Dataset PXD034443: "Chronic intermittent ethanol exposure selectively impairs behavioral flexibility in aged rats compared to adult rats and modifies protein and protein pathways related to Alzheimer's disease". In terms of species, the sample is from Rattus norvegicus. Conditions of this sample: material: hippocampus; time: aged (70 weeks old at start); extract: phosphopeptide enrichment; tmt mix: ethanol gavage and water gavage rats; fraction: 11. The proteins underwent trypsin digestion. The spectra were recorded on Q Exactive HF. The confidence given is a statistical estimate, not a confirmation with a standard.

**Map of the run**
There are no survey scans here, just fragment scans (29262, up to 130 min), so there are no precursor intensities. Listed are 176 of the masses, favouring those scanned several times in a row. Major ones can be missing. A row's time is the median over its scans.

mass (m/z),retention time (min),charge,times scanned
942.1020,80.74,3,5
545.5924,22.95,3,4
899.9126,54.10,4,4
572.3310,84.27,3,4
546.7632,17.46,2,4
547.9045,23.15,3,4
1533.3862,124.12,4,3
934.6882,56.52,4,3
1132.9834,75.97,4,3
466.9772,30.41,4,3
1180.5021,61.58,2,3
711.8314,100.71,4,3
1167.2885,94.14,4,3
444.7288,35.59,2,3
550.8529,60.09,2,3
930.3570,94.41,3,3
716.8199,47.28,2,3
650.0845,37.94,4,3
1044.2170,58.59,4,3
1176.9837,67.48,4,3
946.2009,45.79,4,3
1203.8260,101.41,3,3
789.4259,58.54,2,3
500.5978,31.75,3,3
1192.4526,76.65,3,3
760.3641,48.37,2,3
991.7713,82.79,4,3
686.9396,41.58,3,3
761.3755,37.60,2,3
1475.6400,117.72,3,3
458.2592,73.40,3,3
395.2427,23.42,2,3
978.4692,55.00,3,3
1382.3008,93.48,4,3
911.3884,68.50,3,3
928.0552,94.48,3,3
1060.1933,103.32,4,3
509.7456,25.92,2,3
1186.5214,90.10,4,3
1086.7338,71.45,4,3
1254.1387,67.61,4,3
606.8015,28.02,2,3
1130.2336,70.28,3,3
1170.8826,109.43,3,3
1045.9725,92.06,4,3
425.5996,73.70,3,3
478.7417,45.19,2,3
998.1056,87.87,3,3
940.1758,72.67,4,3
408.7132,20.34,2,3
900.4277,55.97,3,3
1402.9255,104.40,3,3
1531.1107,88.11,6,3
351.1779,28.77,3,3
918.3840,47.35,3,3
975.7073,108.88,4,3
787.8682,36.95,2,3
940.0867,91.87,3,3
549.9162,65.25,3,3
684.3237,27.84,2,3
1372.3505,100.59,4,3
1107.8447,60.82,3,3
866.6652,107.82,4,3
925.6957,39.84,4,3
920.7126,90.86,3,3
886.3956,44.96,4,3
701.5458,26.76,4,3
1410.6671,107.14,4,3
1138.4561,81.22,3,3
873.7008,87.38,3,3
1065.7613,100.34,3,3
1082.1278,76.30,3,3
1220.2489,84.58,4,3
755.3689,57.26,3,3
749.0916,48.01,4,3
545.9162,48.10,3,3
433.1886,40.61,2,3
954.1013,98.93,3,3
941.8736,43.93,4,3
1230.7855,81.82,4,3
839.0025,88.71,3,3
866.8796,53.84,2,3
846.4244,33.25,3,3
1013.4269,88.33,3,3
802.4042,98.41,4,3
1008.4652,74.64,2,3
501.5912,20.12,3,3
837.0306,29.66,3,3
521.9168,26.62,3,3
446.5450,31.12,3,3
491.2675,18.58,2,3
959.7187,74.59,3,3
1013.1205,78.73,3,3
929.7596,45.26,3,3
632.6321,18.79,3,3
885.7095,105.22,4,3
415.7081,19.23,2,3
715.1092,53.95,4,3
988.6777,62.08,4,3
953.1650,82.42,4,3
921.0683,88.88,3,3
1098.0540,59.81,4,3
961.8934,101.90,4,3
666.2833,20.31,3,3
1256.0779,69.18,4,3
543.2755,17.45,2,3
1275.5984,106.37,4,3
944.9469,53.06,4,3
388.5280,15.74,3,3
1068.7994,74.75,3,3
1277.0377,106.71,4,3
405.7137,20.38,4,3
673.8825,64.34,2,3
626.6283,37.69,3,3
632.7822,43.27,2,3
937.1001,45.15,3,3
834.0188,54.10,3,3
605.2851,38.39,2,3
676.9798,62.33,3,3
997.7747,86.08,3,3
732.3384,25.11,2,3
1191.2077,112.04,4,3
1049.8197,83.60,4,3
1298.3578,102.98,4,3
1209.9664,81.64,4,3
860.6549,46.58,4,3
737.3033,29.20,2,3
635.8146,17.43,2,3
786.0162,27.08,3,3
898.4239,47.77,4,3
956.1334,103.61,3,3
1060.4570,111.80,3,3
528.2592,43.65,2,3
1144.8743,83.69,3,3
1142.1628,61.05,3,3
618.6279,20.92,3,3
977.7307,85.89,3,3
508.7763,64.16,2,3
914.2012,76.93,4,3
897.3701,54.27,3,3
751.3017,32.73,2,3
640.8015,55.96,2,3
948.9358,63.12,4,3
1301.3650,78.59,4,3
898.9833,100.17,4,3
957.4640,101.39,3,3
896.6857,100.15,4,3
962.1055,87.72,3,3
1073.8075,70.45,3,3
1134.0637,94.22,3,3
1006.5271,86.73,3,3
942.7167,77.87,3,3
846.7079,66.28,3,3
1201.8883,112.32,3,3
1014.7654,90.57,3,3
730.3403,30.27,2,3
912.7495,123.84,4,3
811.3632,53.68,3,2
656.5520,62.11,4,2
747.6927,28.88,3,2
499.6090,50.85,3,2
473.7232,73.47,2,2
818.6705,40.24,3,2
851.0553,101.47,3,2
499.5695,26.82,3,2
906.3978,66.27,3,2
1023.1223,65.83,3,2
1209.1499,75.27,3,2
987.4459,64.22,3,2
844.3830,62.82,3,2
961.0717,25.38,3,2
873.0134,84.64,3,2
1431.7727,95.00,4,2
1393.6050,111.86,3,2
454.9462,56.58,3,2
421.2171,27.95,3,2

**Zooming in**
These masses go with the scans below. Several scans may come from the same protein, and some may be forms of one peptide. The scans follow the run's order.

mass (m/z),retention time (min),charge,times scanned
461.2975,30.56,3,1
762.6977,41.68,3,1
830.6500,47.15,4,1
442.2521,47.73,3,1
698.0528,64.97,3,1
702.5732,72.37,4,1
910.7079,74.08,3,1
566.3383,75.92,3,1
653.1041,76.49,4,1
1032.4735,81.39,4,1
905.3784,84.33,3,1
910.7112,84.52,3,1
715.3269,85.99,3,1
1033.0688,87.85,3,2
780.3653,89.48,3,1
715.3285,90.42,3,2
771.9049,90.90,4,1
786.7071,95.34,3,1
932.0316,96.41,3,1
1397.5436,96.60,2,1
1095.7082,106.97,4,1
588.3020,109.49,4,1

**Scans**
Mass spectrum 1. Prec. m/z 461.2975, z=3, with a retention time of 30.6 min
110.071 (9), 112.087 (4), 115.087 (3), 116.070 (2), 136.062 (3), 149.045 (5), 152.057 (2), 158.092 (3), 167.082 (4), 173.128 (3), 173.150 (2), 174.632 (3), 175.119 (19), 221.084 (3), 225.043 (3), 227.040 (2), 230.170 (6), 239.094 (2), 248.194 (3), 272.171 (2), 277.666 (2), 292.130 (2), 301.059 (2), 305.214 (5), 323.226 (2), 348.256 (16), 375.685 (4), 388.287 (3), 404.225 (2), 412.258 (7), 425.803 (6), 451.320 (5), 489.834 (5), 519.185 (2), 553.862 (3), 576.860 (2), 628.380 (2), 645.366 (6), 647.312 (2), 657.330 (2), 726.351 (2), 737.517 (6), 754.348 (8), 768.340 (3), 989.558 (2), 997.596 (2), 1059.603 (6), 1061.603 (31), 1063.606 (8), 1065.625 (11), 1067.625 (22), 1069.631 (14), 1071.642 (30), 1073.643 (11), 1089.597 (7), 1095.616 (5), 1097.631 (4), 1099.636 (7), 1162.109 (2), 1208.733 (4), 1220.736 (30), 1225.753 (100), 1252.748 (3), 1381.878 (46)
Explained peaks: 175.119 [y(1)], 404.225 [y(4)], 645.366 [y(6)], 737.517 [b(1)], 425.803 [b(2)++], 489.834 [b(3)++], 158.092 [y(1)-NH3], 1381.878 [prec], 112.087 [immonium R-NH3], 305.214 [cleaved tag]
Rank 1: [+304.2071]-K[+304.2071]LQTGAR - strong, 90%
Protein: Similar to inhibitor of MyoD family-a (Predicted), isoform CRA_a (RGD1560271_predicted, A6JIH6)

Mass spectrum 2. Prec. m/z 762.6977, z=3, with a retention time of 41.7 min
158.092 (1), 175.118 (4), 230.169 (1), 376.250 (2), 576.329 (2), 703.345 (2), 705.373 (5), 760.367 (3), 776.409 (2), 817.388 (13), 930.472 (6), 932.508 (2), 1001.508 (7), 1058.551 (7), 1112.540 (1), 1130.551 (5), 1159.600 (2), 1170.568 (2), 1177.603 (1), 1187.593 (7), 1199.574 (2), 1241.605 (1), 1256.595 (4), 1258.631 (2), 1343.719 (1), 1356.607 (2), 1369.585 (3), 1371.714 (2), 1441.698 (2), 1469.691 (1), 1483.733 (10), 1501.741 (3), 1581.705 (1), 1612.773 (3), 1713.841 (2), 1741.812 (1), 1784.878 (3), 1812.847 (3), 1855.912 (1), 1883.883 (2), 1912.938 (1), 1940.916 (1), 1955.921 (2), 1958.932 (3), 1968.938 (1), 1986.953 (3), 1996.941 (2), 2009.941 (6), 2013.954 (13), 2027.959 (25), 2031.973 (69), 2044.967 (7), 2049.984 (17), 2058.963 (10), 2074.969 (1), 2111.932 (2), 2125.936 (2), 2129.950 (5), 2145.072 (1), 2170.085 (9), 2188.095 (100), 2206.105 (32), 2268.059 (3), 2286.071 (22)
Explained peaks: 175.118 [y(1)], 703.345 [y(9)], 760.367 [y(10)], 817.388 [y(11)], 930.472 [y(12)], 1001.508 [y(13)], 1130.551 [y(14)], 1581.705 [y(18)], 376.250 [b(1)], 576.329 [b(3)], 705.373 [b(4)], 776.409 [b(5)], 932.508 [b(6)], 1356.607 [b(10)], 1469.691 [b(11)], 158.092 [y(1)-NH3], 1112.540 [y(14)-H2O], 1199.574 [y(15)-H3PO4], 1256.595 [y(16)-H3PO4], 1483.733 [y(18)-H3PO4], 1612.773 [y(19)-H3PO4], 1741.812 [y(20)-H3PO4], 1812.847 [y(21)-H3PO4], 1058.551 [b(8)-H3PO4], 1187.593 [b(9)-H3PO4], 1258.631 [b(10)-H3PO4], 1371.714 [b(11)-H3PO4], 1713.841 [b(17)-H3PO4], 1784.878 [b(18)-H3PO4], 1855.912 [b(19)-H3PO4], 1912.938 [b(20)-H3PO4], 1441.698 [a(11)], 2286.071 [prec]
Rank 1: [+304.2071]-AAEEARGS[+79.9663]EALGGGGGGAAGTR - very strong, 99%
Protein: Sodium- and chloride-dependent GABA transporter 3 (Slc6a11, P31647)

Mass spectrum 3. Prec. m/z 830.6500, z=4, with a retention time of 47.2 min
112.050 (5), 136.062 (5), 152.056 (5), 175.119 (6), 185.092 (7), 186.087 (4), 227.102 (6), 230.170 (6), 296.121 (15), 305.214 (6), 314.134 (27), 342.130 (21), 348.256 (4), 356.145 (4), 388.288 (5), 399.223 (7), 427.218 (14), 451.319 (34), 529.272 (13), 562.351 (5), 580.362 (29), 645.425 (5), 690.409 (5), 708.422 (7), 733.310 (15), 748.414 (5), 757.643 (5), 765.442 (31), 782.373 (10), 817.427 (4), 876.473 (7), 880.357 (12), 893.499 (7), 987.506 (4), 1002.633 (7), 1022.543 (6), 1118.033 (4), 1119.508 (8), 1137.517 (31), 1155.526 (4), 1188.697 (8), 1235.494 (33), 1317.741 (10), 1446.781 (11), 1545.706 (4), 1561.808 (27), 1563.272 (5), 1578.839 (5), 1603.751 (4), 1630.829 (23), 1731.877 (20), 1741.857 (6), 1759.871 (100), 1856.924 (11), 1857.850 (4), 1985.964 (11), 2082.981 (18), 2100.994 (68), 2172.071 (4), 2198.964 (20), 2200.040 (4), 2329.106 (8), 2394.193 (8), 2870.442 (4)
Explained peaks: 451.319 [y(1)], 580.362 [y(2)], 708.422 [y(3)], 765.442 [y(4)], 893.499 [y(5)], 1022.543 [y(6)], 1002.633 [b(3)], 1188.697 [b(5)], 1317.741 [b(6)], 1446.781 [b(7)], 1561.808 [b(8)], 1857.850 [b(10)], 2198.964 [b(13)], 562.351 [y(2)-H2O], 690.409 [y(3)-H2O], 748.414 [y(4)-NH3], 876.473 [y(5)-NH3], 1630.829 [b(9)-H3PO4], 1759.871 [b(10)-H3PO4], 1856.924 [b(11)-H3PO4], 1985.964 [b(12)-H3PO4], 2100.994 [b(13)-H3PO4], 2329.106 [b(15)-H3PO4], 186.087 [internal QG], 227.102 [internal EP], 342.130 [internal PED], 356.145 [internal EPE], 305.214 [cleaved tag]
Rank 1: [+304.2071]-K[+304.2071]HQGEEEDS[+79.9663]EPEDVEQGQEK[+304.2071] - very strong, 99%
Protein: Midasin (Mdn1, A0A0G2K9L9)

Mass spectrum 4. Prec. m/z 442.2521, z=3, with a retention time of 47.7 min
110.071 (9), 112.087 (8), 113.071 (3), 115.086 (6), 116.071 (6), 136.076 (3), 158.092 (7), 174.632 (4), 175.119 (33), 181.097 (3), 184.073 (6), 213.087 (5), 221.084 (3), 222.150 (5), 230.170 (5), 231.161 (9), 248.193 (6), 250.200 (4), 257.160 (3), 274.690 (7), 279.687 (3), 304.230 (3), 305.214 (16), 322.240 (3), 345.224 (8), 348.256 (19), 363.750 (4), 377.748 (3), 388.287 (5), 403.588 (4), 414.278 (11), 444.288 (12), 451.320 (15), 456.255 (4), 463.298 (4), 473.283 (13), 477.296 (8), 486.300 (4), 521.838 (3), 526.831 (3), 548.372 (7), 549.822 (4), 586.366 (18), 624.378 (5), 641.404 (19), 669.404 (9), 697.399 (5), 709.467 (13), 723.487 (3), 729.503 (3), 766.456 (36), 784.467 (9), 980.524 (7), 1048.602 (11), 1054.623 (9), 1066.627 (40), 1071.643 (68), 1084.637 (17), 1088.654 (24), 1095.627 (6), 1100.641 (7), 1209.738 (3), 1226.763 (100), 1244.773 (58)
Explained peaks: 175.119 [y(1)], 345.224 [y(3)], 473.283 [y(4)], 586.366 [y(5)], 231.161 [b(1)++], 279.687 [b(2)++], 980.524 [b(5)], 158.092 [y(1)-NH3], 257.160 [y(2)-NH3], 456.255 [y(4)-NH3], 669.404 [y(6)-H3PO4], 766.456 [y(7)-H3PO4], 641.404 [b(3)-H3PO4], 377.748 [b(4)-H3PO4++], 477.296 [b(6)-H3PO4++], 526.831 [b(7)-H3PO4++], 112.087 [immonium R-NH3], 305.214 [cleaved tag]
Rank 1: [+304.2071]-RPT[+79.9663]LQAVR - very strong, 99%
Protein: Rho GTPase-activating protein 12 (Arhgap12, A0A8I6AN18)

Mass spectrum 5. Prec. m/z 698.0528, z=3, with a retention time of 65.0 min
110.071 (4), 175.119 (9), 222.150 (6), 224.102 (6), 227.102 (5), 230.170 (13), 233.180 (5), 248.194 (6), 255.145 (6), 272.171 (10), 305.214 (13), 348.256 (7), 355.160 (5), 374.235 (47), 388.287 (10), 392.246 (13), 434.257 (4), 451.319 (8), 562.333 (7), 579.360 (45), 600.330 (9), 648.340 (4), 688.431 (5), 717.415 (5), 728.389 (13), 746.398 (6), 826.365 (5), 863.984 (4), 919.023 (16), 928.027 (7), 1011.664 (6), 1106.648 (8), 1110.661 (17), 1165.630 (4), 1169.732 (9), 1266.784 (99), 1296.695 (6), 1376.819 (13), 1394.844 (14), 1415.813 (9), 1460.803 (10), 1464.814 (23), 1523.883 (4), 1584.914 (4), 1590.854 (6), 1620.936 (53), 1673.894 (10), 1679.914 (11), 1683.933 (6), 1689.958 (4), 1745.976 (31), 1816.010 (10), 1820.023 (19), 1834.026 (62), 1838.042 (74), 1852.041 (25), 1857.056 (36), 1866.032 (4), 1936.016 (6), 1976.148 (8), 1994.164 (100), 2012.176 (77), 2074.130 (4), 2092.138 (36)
Explained peaks: 175.119 [y(1)], 272.171 [y(2)], 579.360 [y(5)], 1011.664 [y(6)], 1169.732 [y(8)], 1266.784 [y(9)], 1394.844 [y(10)], 1523.883 [y(11)], 1620.936 [y(12)], 826.365 [b(4)], 255.145 [y(2)-NH3], 562.333 [y(5)-NH3], 1376.819 [y(10)-H2O], 600.330 [b(3)-H3PO4], 728.389 [b(4)-H3PO4], 1415.813 [b(8)-H3PO4], 2092.138 [prec], 355.160 [internal PEQ], 688.431 [internal PGTK[+304.2071]], 305.214 [cleaved tag]
Rank 1: [+304.2071]-S[+79.9663]PEQPGTK[+304.2071]PPLPR - very strong, 99%
Protein: CRACD like (Cracdl, A0A8I6AQQ3)

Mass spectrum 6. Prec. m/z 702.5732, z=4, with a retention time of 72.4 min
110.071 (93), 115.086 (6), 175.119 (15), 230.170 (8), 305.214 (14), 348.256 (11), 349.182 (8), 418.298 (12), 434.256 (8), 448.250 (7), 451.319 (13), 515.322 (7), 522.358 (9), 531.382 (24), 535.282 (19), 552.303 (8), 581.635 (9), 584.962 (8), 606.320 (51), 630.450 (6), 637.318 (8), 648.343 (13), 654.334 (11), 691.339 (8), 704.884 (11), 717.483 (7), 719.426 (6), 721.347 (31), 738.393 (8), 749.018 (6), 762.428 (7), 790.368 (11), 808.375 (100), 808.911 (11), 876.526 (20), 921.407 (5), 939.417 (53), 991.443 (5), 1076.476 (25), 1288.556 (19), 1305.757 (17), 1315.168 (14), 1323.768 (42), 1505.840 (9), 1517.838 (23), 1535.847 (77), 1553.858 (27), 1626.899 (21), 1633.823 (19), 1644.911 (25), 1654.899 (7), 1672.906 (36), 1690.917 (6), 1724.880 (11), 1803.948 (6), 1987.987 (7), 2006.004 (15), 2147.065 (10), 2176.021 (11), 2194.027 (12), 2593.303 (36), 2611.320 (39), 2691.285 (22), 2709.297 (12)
Explained peaks: 175.119 [y(1)], 349.182 [y(3)], 448.250 [y(4)], 535.282 [y(5)], 606.320 [y(6)], 721.347 [y(7)], 808.375 [y(8)], 939.417 [y(9)], 1076.476 [y(10)], 1288.556 [y(12)], 418.298 [b(1)], 531.382 [b(2)], 630.450 [b(3)], 717.483 [b(4)], 790.368 [y(8)-H2O], 921.407 [y(9)-H2O], 515.322 [b(7)-H3PO4++], 1633.823 [b(12)-H3PO4], 991.443 [b(14)-H2O++], 110.071 [immonium H], 305.214 [cleaved tag]
Rank 1: [+304.2071]-ILVSS[+79.9663]SRPQS[+79.9663]PDHMSDASVSSR - weak, 55%; else [+304.2071]-ILVSSS[+79.9663]RPQS[+79.9663]PDHMSDASVSSR - very weak, 35%
Too few site-determining ions to place the modification firmly.
Protein: CRACD like (Cracdl, A0A8I6AQQ3)

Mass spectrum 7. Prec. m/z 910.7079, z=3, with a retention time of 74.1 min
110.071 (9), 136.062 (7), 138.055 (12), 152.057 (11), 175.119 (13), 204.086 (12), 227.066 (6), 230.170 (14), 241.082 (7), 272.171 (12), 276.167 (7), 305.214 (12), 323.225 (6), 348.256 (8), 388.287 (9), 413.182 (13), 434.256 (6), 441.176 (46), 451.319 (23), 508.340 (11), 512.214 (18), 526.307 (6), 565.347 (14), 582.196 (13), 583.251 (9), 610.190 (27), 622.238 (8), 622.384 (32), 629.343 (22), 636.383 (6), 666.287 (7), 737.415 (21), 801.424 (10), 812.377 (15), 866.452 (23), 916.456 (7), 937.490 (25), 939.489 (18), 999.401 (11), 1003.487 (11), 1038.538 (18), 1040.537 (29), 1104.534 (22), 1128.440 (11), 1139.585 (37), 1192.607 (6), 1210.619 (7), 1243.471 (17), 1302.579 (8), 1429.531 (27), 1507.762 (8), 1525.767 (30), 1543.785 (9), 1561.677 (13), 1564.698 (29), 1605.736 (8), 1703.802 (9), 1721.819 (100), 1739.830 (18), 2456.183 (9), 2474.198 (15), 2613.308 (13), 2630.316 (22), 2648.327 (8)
Explained peaks: 175.119 [y(1)], 272.171 [y(2)], 629.343 [y(5)], 801.424 [y(7)], 916.456 [y(8)], 1003.487 [y(9)], 1104.534 [y(10)], 565.347 [y(5)-CH4SO], 636.383 [y(6)-CH4SO], 939.489 [y(9)-CH4SO], 1040.537 [y(10)-CH4SO], 227.066 [b(2)-H3PO4], 999.401 [b(8)-H3PO4], 1128.440 [b(9)-H3PO4], 1243.471 [b(10)-H3PO4], 622.238 [b(10)-H3PO4++], 1429.531 [b(12)-H3PO4]
Rank 1: [+42.0106]-S[+79.9663]DQERETEEDEGVTSDTAPM[+15.9949]LPR - moderate, 80%; else [+42.0106]-SDQERET[+79.9663]EEDEGVTSDTAPM[+15.9949]LPR - very weak, 15%
Too few site-determining ions to place the modification firmly.
Protein: RCG31229 (Tmem278, A6IUS3)

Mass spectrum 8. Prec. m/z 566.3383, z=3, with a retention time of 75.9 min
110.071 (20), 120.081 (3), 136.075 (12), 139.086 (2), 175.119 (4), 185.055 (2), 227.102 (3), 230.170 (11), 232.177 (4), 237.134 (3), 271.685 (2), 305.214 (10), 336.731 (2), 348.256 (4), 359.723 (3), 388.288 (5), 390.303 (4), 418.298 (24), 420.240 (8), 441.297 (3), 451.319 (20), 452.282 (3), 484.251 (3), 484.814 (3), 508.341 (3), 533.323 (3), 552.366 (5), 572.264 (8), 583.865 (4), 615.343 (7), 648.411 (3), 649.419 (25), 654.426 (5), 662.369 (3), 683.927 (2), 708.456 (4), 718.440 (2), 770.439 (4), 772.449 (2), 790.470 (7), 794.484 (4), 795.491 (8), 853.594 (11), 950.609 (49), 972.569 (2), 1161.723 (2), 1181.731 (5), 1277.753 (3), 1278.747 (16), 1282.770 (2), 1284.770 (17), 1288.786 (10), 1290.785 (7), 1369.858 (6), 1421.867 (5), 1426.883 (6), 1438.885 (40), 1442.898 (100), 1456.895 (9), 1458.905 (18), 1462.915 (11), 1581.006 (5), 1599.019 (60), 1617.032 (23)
Explained peaks: 451.319 [y(1)], 552.366 [y(2)], 649.419 [y(3)], 418.298 [b(1)], 441.297 [b(5)++], 718.440 [y(4)-H3PO4], 359.723 [y(4)-H3PO4++], 1181.731 [y(8)-H3PO4], 654.426 [b(3)-NH3], 950.609 [b(6)-H3PO4], 390.303 [a(1)], 305.214 [cleaved tag]
Rank 1: [+304.2071]-LPRPLS[+79.9663]PTK[+304.2071] - moderate, 80%; else [+304.2071]-IPRPLS[+79.9663]PTK[+304.2071] - very weak, 10%
Mass alone cannot separate the I and L versions.
Protein: Protein phosphatase 1, regulatory subunit 13B (Ppp1r13b, A0ABK0LM46)

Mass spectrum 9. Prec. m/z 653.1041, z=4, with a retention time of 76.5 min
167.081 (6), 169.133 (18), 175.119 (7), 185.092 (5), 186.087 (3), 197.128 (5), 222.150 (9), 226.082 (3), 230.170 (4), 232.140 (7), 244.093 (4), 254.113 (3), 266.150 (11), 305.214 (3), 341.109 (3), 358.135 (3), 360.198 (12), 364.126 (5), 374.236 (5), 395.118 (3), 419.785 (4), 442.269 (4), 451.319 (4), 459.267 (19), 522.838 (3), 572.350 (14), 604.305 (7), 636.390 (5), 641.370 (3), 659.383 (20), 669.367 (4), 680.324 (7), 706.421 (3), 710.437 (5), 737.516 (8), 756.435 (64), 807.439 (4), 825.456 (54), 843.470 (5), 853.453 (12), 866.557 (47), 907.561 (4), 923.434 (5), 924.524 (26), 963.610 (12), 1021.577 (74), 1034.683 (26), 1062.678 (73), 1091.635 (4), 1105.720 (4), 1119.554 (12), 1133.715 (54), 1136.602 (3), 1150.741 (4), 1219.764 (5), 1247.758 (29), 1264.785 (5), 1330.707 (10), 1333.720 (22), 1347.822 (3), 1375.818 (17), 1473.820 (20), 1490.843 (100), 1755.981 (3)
Explained peaks: 175.119 [y(1)], 232.140 [y(2)], 360.198 [y(3)], 459.267 [y(4)], 572.350 [y(5)], 659.383 [y(6)], 756.435 [y(7)], 923.434 [y(8)], 1119.554 [y(10)], 737.516 [b(1)], 866.557 [b(2)], 963.610 [b(3)], 1062.678 [b(4)], 1133.715 [b(5)], 1247.758 [b(6)], 1375.818 [b(7)], 1490.843 [b(8)], 641.370 [y(6)-H2O], 825.456 [y(8)-H3PO4], 924.524 [y(9)-H3PO4], 1021.577 [y(10)-H3PO4], 1136.602 [y(11)-H3PO4], 522.838 [b(4)-H2O++], 1473.820 [b(8)-NH3], 1755.981 [b(11)-H3PO4], 1034.683 [a(4)], 1105.720 [a(5)], 1219.764 [a(6)], 1347.822 [a(7)], 167.081 [internal PS-H2O], 169.133 [internal PV-CO], 185.092 [internal PS], 186.087 [internal AN], 197.128 [internal PV], 244.093 [internal QD], 358.135 [internal NQD], 364.126 [internal PVS[+79.9663]], 305.214 [cleaved tag]
Rank 1: [+304.2071]-K[+304.2071]EPVANQDPVS[+79.9663]PSLVQGR - very strong, 99%
Protein: Muscarinic acetylcholine receptor M2 (Chrm2, P10980)

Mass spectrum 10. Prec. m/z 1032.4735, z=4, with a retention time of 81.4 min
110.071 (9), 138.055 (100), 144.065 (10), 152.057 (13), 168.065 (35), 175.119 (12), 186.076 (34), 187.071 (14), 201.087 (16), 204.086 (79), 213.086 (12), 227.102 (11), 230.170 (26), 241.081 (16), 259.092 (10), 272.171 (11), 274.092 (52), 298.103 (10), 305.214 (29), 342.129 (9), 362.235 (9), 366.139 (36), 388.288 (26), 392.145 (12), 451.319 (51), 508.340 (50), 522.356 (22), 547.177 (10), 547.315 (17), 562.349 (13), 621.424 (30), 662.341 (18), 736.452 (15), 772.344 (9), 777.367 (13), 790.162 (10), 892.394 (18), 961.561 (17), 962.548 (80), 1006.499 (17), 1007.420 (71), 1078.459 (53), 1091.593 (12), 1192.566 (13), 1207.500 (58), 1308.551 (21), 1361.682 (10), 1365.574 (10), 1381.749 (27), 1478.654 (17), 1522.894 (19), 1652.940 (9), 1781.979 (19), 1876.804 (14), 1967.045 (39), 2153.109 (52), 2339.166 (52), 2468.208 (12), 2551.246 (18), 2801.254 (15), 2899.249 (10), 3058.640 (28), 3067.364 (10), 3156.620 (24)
Explained peaks: 451.319 [y(1)], 508.340 [y(2)], 621.424 [y(3)], 961.561 [y(6)], 1522.894 [y(8)], 1967.045 [y(12)], 2153.109 [y(14)], 2339.166 [y(16)], 2468.208 [y(17)], 362.235 [b(1)], 547.315 [b(3)], 662.341 [b(4)], 777.367 [b(5)], 892.394 [b(6)], 1007.420 [b(7)], 1078.459 [b(8)], 1207.500 [b(9)], 1308.551 [b(10)], 1365.574 [b(11)], 1478.654 [b(12)], 2551.246 [y(18)-H3PO4], 1876.804 [b(16)-H3PO4], 187.071 [internal DA], 201.087 [internal AE], 227.102 [internal EP], 241.081 [internal EE-H2O], 259.092 [internal EE], 562.349 [internal EK[+304.2071]], 305.214 [cleaved tag]
Rank 1: [+304.2071]-GGQDDDDAETGLT[+79.9663]EGEGEGEEEK[+304.2071]EPENLGK[+304.2071] - very strong, 99%
Protein: Synaptotagmin-2 (Syt2, P29101)

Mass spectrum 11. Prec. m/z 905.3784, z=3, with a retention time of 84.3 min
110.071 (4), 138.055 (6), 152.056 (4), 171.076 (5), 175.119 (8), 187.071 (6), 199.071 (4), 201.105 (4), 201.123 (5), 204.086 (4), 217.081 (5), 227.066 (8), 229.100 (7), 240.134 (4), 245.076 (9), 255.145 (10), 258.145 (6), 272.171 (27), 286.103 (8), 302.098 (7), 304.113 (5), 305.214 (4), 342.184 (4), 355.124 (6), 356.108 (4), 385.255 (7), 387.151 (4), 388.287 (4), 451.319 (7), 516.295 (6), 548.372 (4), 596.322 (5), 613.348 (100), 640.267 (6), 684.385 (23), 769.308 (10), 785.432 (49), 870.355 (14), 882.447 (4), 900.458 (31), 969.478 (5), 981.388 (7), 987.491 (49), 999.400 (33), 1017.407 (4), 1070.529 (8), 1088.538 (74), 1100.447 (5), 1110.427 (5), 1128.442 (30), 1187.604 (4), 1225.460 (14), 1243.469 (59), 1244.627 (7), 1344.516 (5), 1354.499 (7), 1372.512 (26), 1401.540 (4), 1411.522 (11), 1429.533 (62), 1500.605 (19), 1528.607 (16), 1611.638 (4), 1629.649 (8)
Explained peaks: 175.119 [y(1)], 272.171 [y(2)], 385.255 [y(3)], 516.295 [y(4)], 613.348 [y(5)], 684.385 [y(6)], 785.432 [y(7)], 900.458 [y(8)], 987.491 [y(9)], 1088.538 [y(10)], 1187.604 [y(11)], 1244.627 [y(12)], 255.145 [y(2)-NH3], 596.322 [y(5)-NH3], 882.447 [y(8)-H2O], 969.478 [y(9)-H2O], 1070.529 [y(10)-H2O], 227.066 [b(2)-H3PO4], 355.124 [b(3)-H3PO4], 640.267 [b(5)-H3PO4], 769.308 [b(6)-H3PO4], 870.355 [b(7)-H3PO4], 999.400 [b(8)-H3PO4], 1128.442 [b(9)-H3PO4], 1243.469 [b(10)-H3PO4], 1372.512 [b(11)-H3PO4], 1429.533 [b(12)-H3PO4], 1528.607 [b(13)-H3PO4], 1629.649 [b(14)-H3PO4], 187.071 [internal EG], 199.071 [internal DT-H2O], 201.105 [internal PM-CO], 201.123 [internal VT], 217.081 [internal DT], 229.100 [internal PM], 240.134 [internal GVT-H2O], 245.076 [internal ED], 258.145 [internal GVT], 286.103 [internal TSD-H2O], 302.098 [internal DEG], 304.113 [internal TSD], 342.184 [internal PML]
Rank 1: [+42.0106]-S[+79.9663]DQERETEEDEGVTSDTAPMLPR - strong, 90%; else [+42.0106]-SDQERET[+79.9663]EEDEGVTSDTAPMLPR - very weak, 5%
Too few site-determining ions to place the modification firmly.
Protein: RCG31229 (Tmem278, A6IUS3)

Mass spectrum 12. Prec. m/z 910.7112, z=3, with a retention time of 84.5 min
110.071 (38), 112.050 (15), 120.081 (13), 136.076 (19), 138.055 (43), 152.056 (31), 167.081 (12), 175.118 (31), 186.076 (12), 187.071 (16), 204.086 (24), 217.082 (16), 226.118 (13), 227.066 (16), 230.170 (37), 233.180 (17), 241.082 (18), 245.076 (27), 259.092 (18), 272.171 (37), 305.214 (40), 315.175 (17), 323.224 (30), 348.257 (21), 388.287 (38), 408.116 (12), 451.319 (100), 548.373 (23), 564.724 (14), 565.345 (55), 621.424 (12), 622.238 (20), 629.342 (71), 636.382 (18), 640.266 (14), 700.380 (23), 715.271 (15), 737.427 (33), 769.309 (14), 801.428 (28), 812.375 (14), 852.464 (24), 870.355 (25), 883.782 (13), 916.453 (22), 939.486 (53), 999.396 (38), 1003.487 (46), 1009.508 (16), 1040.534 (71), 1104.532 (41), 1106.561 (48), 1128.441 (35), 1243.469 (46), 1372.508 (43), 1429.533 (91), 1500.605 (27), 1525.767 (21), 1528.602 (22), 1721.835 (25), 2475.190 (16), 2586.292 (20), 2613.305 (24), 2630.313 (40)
Compared with scan 11, this peptide measures about 16.00 Da heavier. Shared peaks include that scan's y(1) and y(2). Shifted by that mass: scan 11's y(5) to 629.342, y(6) to 700.380, y(7) to 801.428, y(8) to 916.453, y(9) to 1003.487.
Explained peaks: 175.118 [y(1)], 272.171 [y(2)], 629.342 [y(5)], 315.175 [y(5)++], 700.380 [y(6)], 801.428 [y(7)], 916.453 [y(8)], 1003.487 [y(9)], 1104.532 [y(10)], 565.345 [y(5)-CH4SO], 636.382 [y(6)-CH4SO], 737.427 [y(7)-CH4SO], 939.486 [y(9)-CH4SO], 1040.534 [y(10)-CH4SO], 227.066 [b(2)-H3PO4], 640.266 [b(5)-H3PO4], 769.309 [b(6)-H3PO4], 870.355 [b(7)-H3PO4], 999.396 [b(8)-H3PO4], 1128.441 [b(9)-H3PO4], 564.724 [b(9)-H3PO4++], 1243.469 [b(10)-H3PO4], 622.238 [b(10)-H3PO4++], 1372.508 [b(11)-H3PO4], 1429.533 [b(12)-H3PO4], 715.271 [b(12)-H3PO4++], 1528.602 [b(13)-H3PO4]
Rank 1: [+42.0106]-S[+79.9663]DQERETEEDEGVTSDTAPM[+15.9949]LPR - very strong, 98%
Protein: RCG31229 (Tmem278, A6IUS3)

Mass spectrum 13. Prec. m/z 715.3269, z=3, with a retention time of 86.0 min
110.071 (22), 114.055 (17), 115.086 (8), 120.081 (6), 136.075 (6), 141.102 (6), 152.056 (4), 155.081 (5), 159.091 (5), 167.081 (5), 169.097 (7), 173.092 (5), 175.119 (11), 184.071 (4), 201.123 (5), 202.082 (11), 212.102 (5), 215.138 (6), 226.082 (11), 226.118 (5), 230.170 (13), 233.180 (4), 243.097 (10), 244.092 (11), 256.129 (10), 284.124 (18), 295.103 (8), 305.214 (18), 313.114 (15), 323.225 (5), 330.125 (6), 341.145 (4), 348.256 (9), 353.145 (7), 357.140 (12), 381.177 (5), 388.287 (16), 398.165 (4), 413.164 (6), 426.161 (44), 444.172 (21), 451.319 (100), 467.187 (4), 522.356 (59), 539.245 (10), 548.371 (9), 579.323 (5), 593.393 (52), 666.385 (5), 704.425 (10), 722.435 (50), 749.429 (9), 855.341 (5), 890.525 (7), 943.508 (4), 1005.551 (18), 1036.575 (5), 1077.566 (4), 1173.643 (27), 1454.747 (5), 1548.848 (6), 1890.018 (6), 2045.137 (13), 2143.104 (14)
Explained peaks: 451.319 [y(1)], 522.356 [y(2)], 593.393 [y(3)], 722.435 [y(4)], 114.055 [b(1)], 243.097 [b(2)], 357.140 [b(3)], 444.172 [b(4)], 704.425 [y(4)-H2O], 890.525 [y(6)-H3PO4], 1005.551 [y(7)-H3PO4], 1173.643 [y(9)-H3PO4], 426.161 [b(4)-H2O], 539.245 [b(5)-H2O], 855.341 [b(9)-H2O], 141.102 [internal PA-CO], 155.081 [internal GP], 169.097 [internal PA], 184.071 [internal NS-H2O], 201.123 [internal SL], 202.082 [internal NS], 212.102 [internal GGP], 226.082 [internal EN-H2O], 226.118 [internal GPA], 244.092 [internal EN], 284.124 [internal PAD], 341.145 [internal GPAD], 305.214 [cleaved tag]
Rank 1: [+42.0106]-AENSLSDGGPADS[+79.9663]VEAAK[+304.2071] - very strong, 98%
Protein: Nucleosome assembly protein 1-like 4 (Nap1l4, Q5U2Z3)

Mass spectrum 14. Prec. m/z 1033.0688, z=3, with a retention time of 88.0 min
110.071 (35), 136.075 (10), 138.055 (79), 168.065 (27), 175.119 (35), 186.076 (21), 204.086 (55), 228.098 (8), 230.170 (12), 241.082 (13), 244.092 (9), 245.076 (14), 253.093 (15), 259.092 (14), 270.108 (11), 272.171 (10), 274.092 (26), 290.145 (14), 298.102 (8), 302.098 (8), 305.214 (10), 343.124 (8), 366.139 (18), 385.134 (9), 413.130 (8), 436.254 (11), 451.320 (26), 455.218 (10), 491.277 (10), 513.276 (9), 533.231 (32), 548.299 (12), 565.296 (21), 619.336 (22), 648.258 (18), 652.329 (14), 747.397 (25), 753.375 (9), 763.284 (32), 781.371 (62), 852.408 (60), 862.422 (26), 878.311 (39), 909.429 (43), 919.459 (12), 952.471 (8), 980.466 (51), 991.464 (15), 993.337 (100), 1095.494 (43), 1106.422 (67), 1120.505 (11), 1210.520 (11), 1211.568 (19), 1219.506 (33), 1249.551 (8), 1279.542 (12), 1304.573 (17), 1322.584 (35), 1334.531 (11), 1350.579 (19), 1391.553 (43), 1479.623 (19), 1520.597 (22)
Explained peaks: 175.119 [y(1)], 290.145 [y(2)], 533.231 [y(4)], 648.258 [y(5)], 763.284 [y(6)], 878.311 [y(7)], 993.337 [y(8)], 1106.422 [y(9)], 1219.506 [y(10)], 1334.531 [y(11)], 1391.553 [y(12)], 1520.597 [y(13)], 436.254 [b(1)], 565.296 [b(2)], 652.329 [b(3)], 781.371 [b(4)], 852.408 [b(5)], 909.429 [b(6)], 980.466 [b(7)], 1095.494 [b(8)], 1210.520 [b(9)], 1279.542 [b(10)-H3PO4], 1350.579 [b(11)-H3PO4], 1479.623 [b(12)-H3PO4], 753.375 [a(4)], 952.471 [a(7)], 241.082 [internal EE-H2O], 244.092 [internal NE], 245.076 [internal ED], 259.092 [internal EE], 302.098 [internal ADD], 305.214 [cleaved tag]
Rank 1: [+304.2071]-MESEAGADDS[+79.9663]AEEGDLLDDDDNEDR - very strong, 99%
Protein: Heterogeneous nuclear ribonucleoprotein C (Hnrnpc, G3V9R8)

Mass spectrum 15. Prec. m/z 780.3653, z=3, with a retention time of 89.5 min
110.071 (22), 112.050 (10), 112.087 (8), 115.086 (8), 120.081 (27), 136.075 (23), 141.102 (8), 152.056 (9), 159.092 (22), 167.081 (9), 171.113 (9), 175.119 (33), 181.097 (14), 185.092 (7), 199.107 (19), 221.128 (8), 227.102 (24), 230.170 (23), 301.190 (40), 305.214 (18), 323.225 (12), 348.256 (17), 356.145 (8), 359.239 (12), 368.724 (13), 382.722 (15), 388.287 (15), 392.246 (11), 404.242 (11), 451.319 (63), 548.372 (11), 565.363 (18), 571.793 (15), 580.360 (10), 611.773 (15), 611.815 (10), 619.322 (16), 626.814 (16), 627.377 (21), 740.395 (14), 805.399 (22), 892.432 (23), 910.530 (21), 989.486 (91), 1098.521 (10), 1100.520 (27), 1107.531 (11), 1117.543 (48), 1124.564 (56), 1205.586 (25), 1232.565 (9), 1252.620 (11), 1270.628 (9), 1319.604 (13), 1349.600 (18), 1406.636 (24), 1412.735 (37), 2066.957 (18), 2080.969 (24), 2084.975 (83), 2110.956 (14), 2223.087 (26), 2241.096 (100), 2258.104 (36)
Explained peaks: 175.119 [y(1)], 359.239 [y(3)], 619.322 [y(5)], 805.399 [y(6)], 892.432 [y(7)], 989.486 [y(8)], 1117.543 [y(9)], 1232.565 [y(10)], 1319.604 [y(11)], 1406.636 [y(12)], 611.773 [b(8)++], 1100.520 [y(9)-NH3], 301.190 [b(3)-H3PO4++], 382.722 [b(4)-H3PO4++], 1124.564 [b(8)-H3PO4], 1252.620 [b(9)-H3PO4], 626.814 [b(9)-H3PO4++], 112.087 [immonium R-NH3], 136.075 [immonium Y], 159.092 [immonium W], 305.214 [cleaved tag]
Rank 1: [+304.2071]-RAS[+79.9663]YASSDQPSWMELAR - very strong, 99%
Protein: CRACD like (Cracdl, A0A8I6AQQ3)

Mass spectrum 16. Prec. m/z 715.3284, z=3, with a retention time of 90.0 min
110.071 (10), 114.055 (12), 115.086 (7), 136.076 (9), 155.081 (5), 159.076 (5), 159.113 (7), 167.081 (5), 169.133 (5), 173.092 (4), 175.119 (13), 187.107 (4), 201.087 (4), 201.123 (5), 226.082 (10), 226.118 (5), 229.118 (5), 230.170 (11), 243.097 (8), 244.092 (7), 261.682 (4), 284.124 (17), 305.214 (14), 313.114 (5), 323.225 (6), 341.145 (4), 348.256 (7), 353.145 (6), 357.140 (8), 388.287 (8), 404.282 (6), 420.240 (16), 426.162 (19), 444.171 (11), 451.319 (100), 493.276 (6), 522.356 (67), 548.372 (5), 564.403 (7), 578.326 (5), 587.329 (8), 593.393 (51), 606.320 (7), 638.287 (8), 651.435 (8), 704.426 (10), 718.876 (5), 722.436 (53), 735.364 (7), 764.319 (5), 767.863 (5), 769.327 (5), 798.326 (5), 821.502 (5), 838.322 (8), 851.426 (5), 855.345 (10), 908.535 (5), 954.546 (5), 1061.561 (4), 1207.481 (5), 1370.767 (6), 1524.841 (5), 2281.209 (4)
Same precursor as scan 13, but 4 min later. A modification may sit on another residue here, which would move the fragments between the two sites. Recurring here: scan 13's b(1), b(2), b(3), b(4), y(1), y(2), y(3) and y(4).
Explained peaks: 451.319 [y(1)], 522.356 [y(2)], 261.682 [y(2)++], 593.393 [y(3)], 722.436 [y(4)], 821.502 [y(5)], 908.535 [y(6)], 114.055 [b(1)], 243.097 [b(2)], 357.140 [b(3)], 444.171 [b(4)], 704.426 [y(4)-H2O], 587.329 [y(9)-H2O++], 426.162 [b(4)-H2O], 798.326 [b(8)-H3PO4], 855.345 [b(9)-H3PO4], 155.081 [internal GP], 159.113 [internal SV-CO], 173.092 [internal EA-CO], 187.107 [internal SV], 201.087 [internal EA], 201.123 [internal SL], 226.082 [internal EN-H2O], 226.118 [internal GPA], 229.118 [internal VE], 244.092 [internal EN], 284.124 [internal PAD], 341.145 [internal GPAD], 305.214 [cleaved tag]
Rank 1: [+42.0106]-AENSLS[+79.9663]DGGPADSVEAAK[+304.2071] - moderate, 80%; else [+42.0106]-AENS[+79.9663]LSDGGPADSVEAAK[+304.2071] - very weak, 10%; else [+42.0106]-AENSLSDGGPADS[+79.9663]VEAAK[+304.2071] - very weak, 5%
Too few site-determining ions to place the modification firmly.
Protein: Nucleosome assembly protein 1-like 4 (Nap1l4, Q5U2Z3)

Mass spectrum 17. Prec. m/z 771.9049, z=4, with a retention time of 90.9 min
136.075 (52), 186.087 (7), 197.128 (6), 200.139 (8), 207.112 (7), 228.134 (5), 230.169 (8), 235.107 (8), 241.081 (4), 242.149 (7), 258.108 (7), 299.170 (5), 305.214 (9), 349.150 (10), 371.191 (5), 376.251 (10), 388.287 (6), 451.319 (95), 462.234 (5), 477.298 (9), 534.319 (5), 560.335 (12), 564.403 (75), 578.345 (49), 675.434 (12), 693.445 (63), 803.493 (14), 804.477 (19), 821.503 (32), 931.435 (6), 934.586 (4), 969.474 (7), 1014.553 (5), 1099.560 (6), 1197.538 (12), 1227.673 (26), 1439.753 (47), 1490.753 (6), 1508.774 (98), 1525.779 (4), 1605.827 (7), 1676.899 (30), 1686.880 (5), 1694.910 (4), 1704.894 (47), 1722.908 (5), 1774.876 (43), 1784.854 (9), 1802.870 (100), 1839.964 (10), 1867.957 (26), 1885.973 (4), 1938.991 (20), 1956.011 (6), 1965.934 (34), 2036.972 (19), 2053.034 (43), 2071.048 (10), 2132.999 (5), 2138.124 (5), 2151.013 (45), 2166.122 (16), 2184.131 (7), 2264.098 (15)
Explained peaks: 451.319 [y(1)], 564.403 [y(2)], 693.445 [y(3)], 821.503 [y(4)], 934.586 [y(5)], 560.335 [y(7)++], 2071.048 [y(15)], 376.251 [b(1)], 477.298 [b(2)], 578.345 [b(3)], 1014.553 [b(7)], 1227.673 [b(9)], 1439.753 [b(11)], 1802.870 [b(14)], 1965.934 [b(15)], 2036.972 [b(16)], 2151.013 [b(17)], 2264.098 [b(18)], 675.434 [y(3)-H2O], 803.493 [y(4)-H2O], 804.477 [y(4)-NH3], 1508.774 [b(12)-H3PO4], 1605.827 [b(13)-H3PO4], 1704.894 [b(14)-H3PO4], 1784.854 [b(14)-H2O], 1867.957 [b(15)-H3PO4], 1938.991 [b(16)-H3PO4], 2053.034 [b(17)-H3PO4], 2132.999 [b(17)-H2O], 2166.122 [b(18)-H3PO4], 1774.876 [a(14)], 186.087 [internal QG], 197.128 [internal PV], 200.139 [internal NL-CO], 207.112 [internal YA-CO], 228.134 [internal NL], 235.107 [internal YA], 242.149 [internal LQ], 258.108 [internal QE], 299.170 [internal ANL], 349.150 [internal YAN], 371.191 [internal LQE], 462.234 [internal YANL], 136.075 [immonium Y], 305.214 [cleaved tag]
Rank 1: [+304.2071]-ATTPPNQGRPDS[+79.9663]PVYANLQELK[+304.2071] - very strong, 99%
Protein: Rho GTPase-activating protein 12 (Arhgap12, A0A8I6AN18)

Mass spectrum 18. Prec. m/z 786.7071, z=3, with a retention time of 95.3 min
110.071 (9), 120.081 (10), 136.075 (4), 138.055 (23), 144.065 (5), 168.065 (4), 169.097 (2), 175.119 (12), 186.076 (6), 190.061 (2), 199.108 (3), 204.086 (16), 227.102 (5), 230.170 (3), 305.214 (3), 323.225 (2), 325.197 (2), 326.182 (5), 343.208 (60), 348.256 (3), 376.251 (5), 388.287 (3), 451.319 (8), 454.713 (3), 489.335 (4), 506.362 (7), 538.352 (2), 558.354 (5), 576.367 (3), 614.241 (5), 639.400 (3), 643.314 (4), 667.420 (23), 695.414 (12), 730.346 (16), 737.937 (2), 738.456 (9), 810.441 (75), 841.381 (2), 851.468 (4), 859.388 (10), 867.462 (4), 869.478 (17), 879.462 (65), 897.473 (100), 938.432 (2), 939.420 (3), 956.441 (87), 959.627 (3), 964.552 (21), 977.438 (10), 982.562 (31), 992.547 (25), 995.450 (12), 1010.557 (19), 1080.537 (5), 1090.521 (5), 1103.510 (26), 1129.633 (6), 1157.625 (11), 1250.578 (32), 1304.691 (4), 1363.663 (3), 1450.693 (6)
Explained peaks: 175.119 [y(1)], 343.208 [y(3)], 643.314 [y(6)], 730.346 [y(7)], 859.388 [y(8)], 956.441 [y(9)], 1103.510 [y(10)], 1250.578 [y(11)], 1363.663 [y(12)], 1450.693 [y(13)], 376.251 [b(1)], 489.335 [b(2)], 454.713 [b(5)++], 995.450 [b(6)], 325.197 [y(3)-H2O], 326.182 [y(3)-NH3], 841.381 [y(8)-H2O], 938.432 [y(9)-H2O], 939.420 [y(9)-NH3], 558.354 [b(3)-H3PO4], 695.414 [b(4)-H3PO4], 810.441 [b(5)-H3PO4], 897.473 [b(6)-H3PO4], 977.438 [b(6)-H2O], 1010.557 [b(7)-H3PO4], 1090.521 [b(7)-H2O], 1157.625 [b(8)-H3PO4], 1304.691 [b(9)-H3PO4], 348.256 [a(1)], 169.097 [internal PA], 199.108 [internal PE-CO], 227.102 [internal PE], 614.241 [internal PESGQD], 110.071 [immonium H], 120.081 [immonium F], 305.214 [cleaved tag]
Rank 1: [+304.2071]-ALS[+79.9663]HDSIFFPESGQDPAR - very strong, 99%
Protein: CRACD like (Cracdl, A0A8I6AQQ3)

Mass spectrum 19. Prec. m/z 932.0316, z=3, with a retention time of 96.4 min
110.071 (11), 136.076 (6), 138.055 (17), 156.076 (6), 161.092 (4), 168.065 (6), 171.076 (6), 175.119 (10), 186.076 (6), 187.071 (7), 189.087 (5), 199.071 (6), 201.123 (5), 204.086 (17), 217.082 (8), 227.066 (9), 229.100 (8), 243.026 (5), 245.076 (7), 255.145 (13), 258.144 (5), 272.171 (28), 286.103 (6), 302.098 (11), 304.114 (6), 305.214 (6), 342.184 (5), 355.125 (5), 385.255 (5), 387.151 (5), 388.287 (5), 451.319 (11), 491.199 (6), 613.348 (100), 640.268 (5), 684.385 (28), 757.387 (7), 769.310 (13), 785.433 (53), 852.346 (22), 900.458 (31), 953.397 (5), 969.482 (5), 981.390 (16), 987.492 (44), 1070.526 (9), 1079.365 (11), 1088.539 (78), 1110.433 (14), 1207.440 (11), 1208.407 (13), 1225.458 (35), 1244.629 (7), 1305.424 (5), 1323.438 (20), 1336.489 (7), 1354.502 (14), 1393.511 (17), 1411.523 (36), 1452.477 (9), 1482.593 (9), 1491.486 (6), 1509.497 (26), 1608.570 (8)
Relative to scan 11, the neutral mass is about 79.96 Da heavier. The peaks in common include that scan's y(3), y(5), y(6), y(7), y(8), y(9), y(10) and y(12).
Explained peaks: 175.119 [y(1)], 272.171 [y(2)], 385.255 [y(3)], 613.348 [y(5)], 684.385 [y(6)], 785.433 [y(7)], 900.458 [y(8)], 987.492 [y(9)], 1088.539 [y(10)], 1244.629 [y(12)], 255.145 [y(2)-NH3], 969.482 [y(9)-H2O], 1070.526 [y(10)-H2O], 227.066 [b(2)-H3PO4], 355.125 [b(3)-H3PO4], 640.268 [b(5)-H3PO4], 769.310 [b(6)-H3PO4], 1079.365 [b(8)-H3PO4], 1208.407 [b(9)-H3PO4], 1323.438 [b(10)-H3PO4], 1452.477 [b(11)-H3PO4], 1509.497 [b(12)-H3PO4], 1608.570 [b(13)-H3PO4], 161.092 [internal TS-CO], 171.076 [internal TS-H2O], 187.071 [internal EG], 189.087 [internal TS], 199.071 [internal DT-H2O], 201.123 [internal VT], 217.082 [internal DT], 229.100 [internal PM], 245.076 [internal ED], 258.144 [internal GVT], 286.103 [internal TSD-H2O], 302.098 [internal DEG], 304.114 [internal TSD], 342.184 [internal PML]
Rank 1: [+42.0106]-S[+79.9663]DQERET[+79.9663]EEDEGVTSDTAPMLPR - very strong, 99%
Protein: RCG31229 (Tmem278, A6IUS3)

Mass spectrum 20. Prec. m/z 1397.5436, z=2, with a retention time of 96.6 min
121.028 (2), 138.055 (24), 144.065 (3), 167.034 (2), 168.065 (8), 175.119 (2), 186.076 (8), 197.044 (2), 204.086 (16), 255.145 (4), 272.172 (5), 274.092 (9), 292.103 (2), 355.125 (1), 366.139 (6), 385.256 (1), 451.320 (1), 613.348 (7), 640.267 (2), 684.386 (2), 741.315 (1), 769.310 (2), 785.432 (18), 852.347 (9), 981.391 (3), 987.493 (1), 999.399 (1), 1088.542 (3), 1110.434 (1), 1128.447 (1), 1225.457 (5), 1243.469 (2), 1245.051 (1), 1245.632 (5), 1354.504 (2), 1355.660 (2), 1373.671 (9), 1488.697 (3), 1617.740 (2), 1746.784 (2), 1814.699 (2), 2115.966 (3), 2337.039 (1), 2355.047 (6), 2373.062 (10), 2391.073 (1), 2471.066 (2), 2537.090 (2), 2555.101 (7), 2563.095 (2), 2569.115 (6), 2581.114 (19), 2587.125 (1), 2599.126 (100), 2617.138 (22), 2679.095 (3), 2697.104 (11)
The same neutral mass as scan 19, in a different charge state and at about the same time. Shared peaks include that scan's y(1), y(2), y(3), y(5), y(6), y(7), y(9) and y(10).
Explained peaks: 175.119 [y(1)], 272.172 [y(2)], 385.256 [y(3)], 613.348 [y(5)], 684.386 [y(6)], 785.432 [y(7)], 987.493 [y(9)], 1088.542 [y(10)], 1373.671 [y(13)], 1488.697 [y(14)], 1617.740 [y(15)], 1746.784 [y(16)], 255.145 [y(2)-NH3], 1355.660 [y(13)-H2O], 355.125 [b(3)-H3PO4], 640.267 [b(5)-H3PO4], 769.310 [b(6)-H3PO4]
Rank 1: [+42.0106]-S[+79.9663]DQERET[+79.9663]EEDEGVTSDTAPMLPR - very strong, 99%
Protein: RCG31229 (Tmem278, A6IUS3)

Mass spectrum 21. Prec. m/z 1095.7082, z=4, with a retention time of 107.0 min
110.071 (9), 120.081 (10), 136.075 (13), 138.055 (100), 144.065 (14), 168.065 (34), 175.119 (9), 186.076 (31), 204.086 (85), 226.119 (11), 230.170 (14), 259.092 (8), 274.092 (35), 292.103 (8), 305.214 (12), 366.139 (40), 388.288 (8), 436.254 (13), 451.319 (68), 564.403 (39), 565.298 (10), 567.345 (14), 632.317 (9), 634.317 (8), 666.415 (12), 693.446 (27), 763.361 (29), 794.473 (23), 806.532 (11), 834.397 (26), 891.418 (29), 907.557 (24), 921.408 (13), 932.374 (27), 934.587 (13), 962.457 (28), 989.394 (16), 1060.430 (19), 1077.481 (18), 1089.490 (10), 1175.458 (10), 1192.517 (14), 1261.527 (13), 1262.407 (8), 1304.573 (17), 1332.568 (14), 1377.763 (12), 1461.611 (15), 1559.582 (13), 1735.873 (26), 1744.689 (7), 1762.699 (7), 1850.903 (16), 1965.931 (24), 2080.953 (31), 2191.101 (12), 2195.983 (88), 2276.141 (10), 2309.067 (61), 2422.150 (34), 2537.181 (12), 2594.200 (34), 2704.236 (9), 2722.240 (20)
Explained peaks: 451.319 [y(1)], 564.403 [y(2)], 693.446 [y(3)], 806.532 [y(4)], 934.587 [y(5)], 1377.763 [y(9)], 1735.873 [y(12)], 1850.903 [y(13)], 1965.931 [y(14)], 2080.953 [y(15)], 2195.983 [y(16)], 2309.067 [y(17)], 2422.150 [y(18)], 2537.181 [y(19)], 2594.200 [y(20)], 436.254 [b(1)], 565.298 [b(2)], 932.374 [b(5)], 989.394 [b(6)], 1060.430 [b(7)], 1175.458 [b(8)], 1089.490 [y(16)-H2O++], 634.317 [b(3)-H3PO4], 763.361 [b(4)-H3PO4], 834.397 [b(5)-H3PO4], 891.418 [b(6)-H3PO4], 962.457 [b(7)-H3PO4], 1077.481 [b(8)-H3PO4], 1192.517 [b(9)-H3PO4], 1559.582 [b(12)-H3PO4], 259.092 [internal EE], 305.214 [cleaved tag]
Rank 1: [+304.2071]-MES[+79.9663]EAGADDS[+79.9663]AEEGDLLDDDDNEDRGDDQLELK[+304.2071] - very strong, 99%
Protein: Heterogeneous nuclear ribonucleoprotein C (Hnrnpc, G3V9R8)

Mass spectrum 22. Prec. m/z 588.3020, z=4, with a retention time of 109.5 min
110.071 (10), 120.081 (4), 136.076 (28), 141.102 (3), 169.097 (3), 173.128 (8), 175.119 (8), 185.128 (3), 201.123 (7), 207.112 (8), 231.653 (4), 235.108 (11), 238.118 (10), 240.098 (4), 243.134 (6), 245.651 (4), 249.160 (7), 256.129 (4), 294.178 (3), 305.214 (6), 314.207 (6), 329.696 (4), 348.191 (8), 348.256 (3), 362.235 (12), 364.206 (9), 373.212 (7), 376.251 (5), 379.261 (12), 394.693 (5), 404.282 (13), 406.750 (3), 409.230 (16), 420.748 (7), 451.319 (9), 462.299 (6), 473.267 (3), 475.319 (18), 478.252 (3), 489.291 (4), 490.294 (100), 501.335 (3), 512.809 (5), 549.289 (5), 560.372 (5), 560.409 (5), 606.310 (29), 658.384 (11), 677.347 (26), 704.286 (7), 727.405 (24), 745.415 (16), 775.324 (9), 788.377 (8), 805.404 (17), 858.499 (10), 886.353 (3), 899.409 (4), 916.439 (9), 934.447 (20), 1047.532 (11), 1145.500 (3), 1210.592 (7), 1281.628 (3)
Explained peaks: 175.119 [y(1)], 409.230 [y(3)], 704.286 [y(6)], 775.324 [y(7)], 1145.500 [y(10)], 362.235 [b(1)], 490.294 [b(2)], 658.384 [b(4)], 745.415 [b(5)], 858.499 [b(6)], 478.252 [y(4)-H3PO4], 549.289 [y(5)-H3PO4], 606.310 [y(6)-H3PO4], 677.347 [y(7)-H3PO4], 805.404 [y(8)-H3PO4], 886.353 [y(8)-NH3], 934.447 [y(9)-H3PO4], 1047.532 [y(10)-H3PO4], 1210.592 [y(11)-H3PO4], 1281.628 [y(12)-H3PO4], 473.267 [b(2)-NH3], 727.405 [b(5)-H2O], 462.299 [a(2)], 141.102 [internal PA-CO], 169.097 [internal PA], 173.128 [internal SL-CO], 185.128 [internal LA], 201.123 [internal SL], 207.112 [internal AY-CO], 235.108 [internal AY], 238.118 [internal PAS-H2O], 243.134 [internal LE], 256.129 [internal PAS], 314.207 [internal SLL], 348.191 [internal LAY], 110.071 [immonium H], 136.076 [immonium Y], 305.214 [cleaved tag]
Rank 1: [+304.2071]-GQPASLLAYLEQAGAS[+79.9663]PHR - very strong, 99%
Protein: Vacuolar protein sorting-associated protein 18 homolog (Vps18, F7F0E9)

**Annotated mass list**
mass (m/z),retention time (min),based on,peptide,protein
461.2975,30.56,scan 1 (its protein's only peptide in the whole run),[+304.2071]-K[+304.2071]LQTGAR,"Similar to inhibitor of MyoD family-a (Predicted), isoform CRA_a (A6JIH6) (rests on one peptide)"
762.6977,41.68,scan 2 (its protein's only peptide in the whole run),[+304.2071]-AAEEARGS[+79.9663]EALGGGGGGAAGTR,Slc6a11 (rests on one peptide)
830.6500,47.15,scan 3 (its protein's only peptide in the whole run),[+304.2071]-K[+304.2071]HQGEEEDS[+79.9663]EPEDVEQGQEK[+304.2071],Mdn1 (rests on one peptide)
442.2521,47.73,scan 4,[+304.2071]-RPT[+79.9663]LQAVR,Arhgap12
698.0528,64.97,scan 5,[+304.2071]-S[+79.9663]PEQPGTK[+304.2071]PPLPR,Cracdl
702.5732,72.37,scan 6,[+304.2071]-ILVSS[+79.9663]SRPQS[+79.9663]PDHMSDASVSSR (site uncertain),Cracdl
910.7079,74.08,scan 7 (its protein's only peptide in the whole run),[+42.0106]-S[+79.9663]DQERETEEDEGVTSDTAPM[+15.9949]LPR (site uncertain),Tmem278 (rests on one peptide)
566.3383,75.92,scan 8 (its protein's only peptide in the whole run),[+304.2071]-LPRPLS[+79.9663]PTK[+304.2071] (I or L uncertain),Ppp1r13b (rests on one peptide)
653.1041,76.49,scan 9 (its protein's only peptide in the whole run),[+304.2071]-K[+304.2071]EPVANQDPVS[+79.9663]PSLVQGR,Chrm2 (rests on one peptide)
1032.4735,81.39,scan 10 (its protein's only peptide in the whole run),[+304.2071]-GGQDDDDAETGLT[+79.9663]EGEGEGEEEK[+304.2071]EPENLGK[+304.2071],Syt2 (rests on one peptide)
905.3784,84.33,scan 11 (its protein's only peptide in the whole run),[+42.0106]-S[+79.9663]DQERETEEDEGVTSDTAPMLPR (site uncertain),Tmem278 (rests on one peptide)
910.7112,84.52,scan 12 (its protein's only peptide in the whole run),[+42.0106]-S[+79.9663]DQERETEEDEGVTSDTAPM[+15.9949]LPR,Tmem278 (rests on one peptide)
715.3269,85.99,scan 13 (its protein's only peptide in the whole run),[+42.0106]-AENSLSDGGPADS[+79.9663]VEAAK[+304.2071],Nap1l4 (rests on one peptide)
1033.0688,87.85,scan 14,[+304.2071]-MESEAGADDS[+79.9663]AEEGDLLDDDDNEDR,Hnrnpc
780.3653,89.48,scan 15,[+304.2071]-RAS[+79.9663]YASSDQPSWMELAR,Cracdl
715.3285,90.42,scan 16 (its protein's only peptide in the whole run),[+42.0106]-AENSLS[+79.9663]DGGPADSVEAAK[+304.2071] (site uncertain),Nap1l4 (rests on one peptide)
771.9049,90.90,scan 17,[+304.2071]-ATTPPNQGRPDS[+79.9663]PVYANLQELK[+304.2071],Arhgap12
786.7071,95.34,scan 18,[+304.2071]-ALS[+79.9663]HDSIFFPESGQDPAR,Cracdl
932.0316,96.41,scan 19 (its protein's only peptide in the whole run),[+42.0106]-S[+79.9663]DQERET[+79.9663]EEDEGVTSDTAPMLPR,Tmem278 (rests on one peptide)
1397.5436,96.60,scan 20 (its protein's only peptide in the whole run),[+42.0106]-S[+79.9663]DQERET[+79.9663]EEDEGVTSDTAPMLPR,Tmem278 (rests on one peptide)
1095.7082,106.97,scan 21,[+304.2071]-MES[+79.9663]EAGADDS[+79.9663]AEEGDLLDDDDNEDRGDDQLELK[+304.2071],Hnrnpc
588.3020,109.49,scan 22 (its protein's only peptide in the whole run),[+304.2071]-GQPASLLAYLEQAGAS[+79.9663]PHR,Vps18 (rests on one peptide)

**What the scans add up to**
- Scans 4 and 17: 2 peptides of Rho GTPase-activating protein 12 (Arhgap12, A0A8I6AN18). These scans cover residues 227-248 and 634-641 of its 843 residues.
- Scans 5, 6, 15 and 18: 4 peptides of CRACD like (Cracdl, A0A8I6AQQ3). These scans cover residues 117-134, 207-228, 945-957 and 1130-1146 of its 1160 residues.
- Scans 14 and 21: 2 peptides of Heterogeneous nuclear ribonucleoprotein C (Hnrnpc, G3V9R8). These scans cover residues 244-276 of its 298 residues.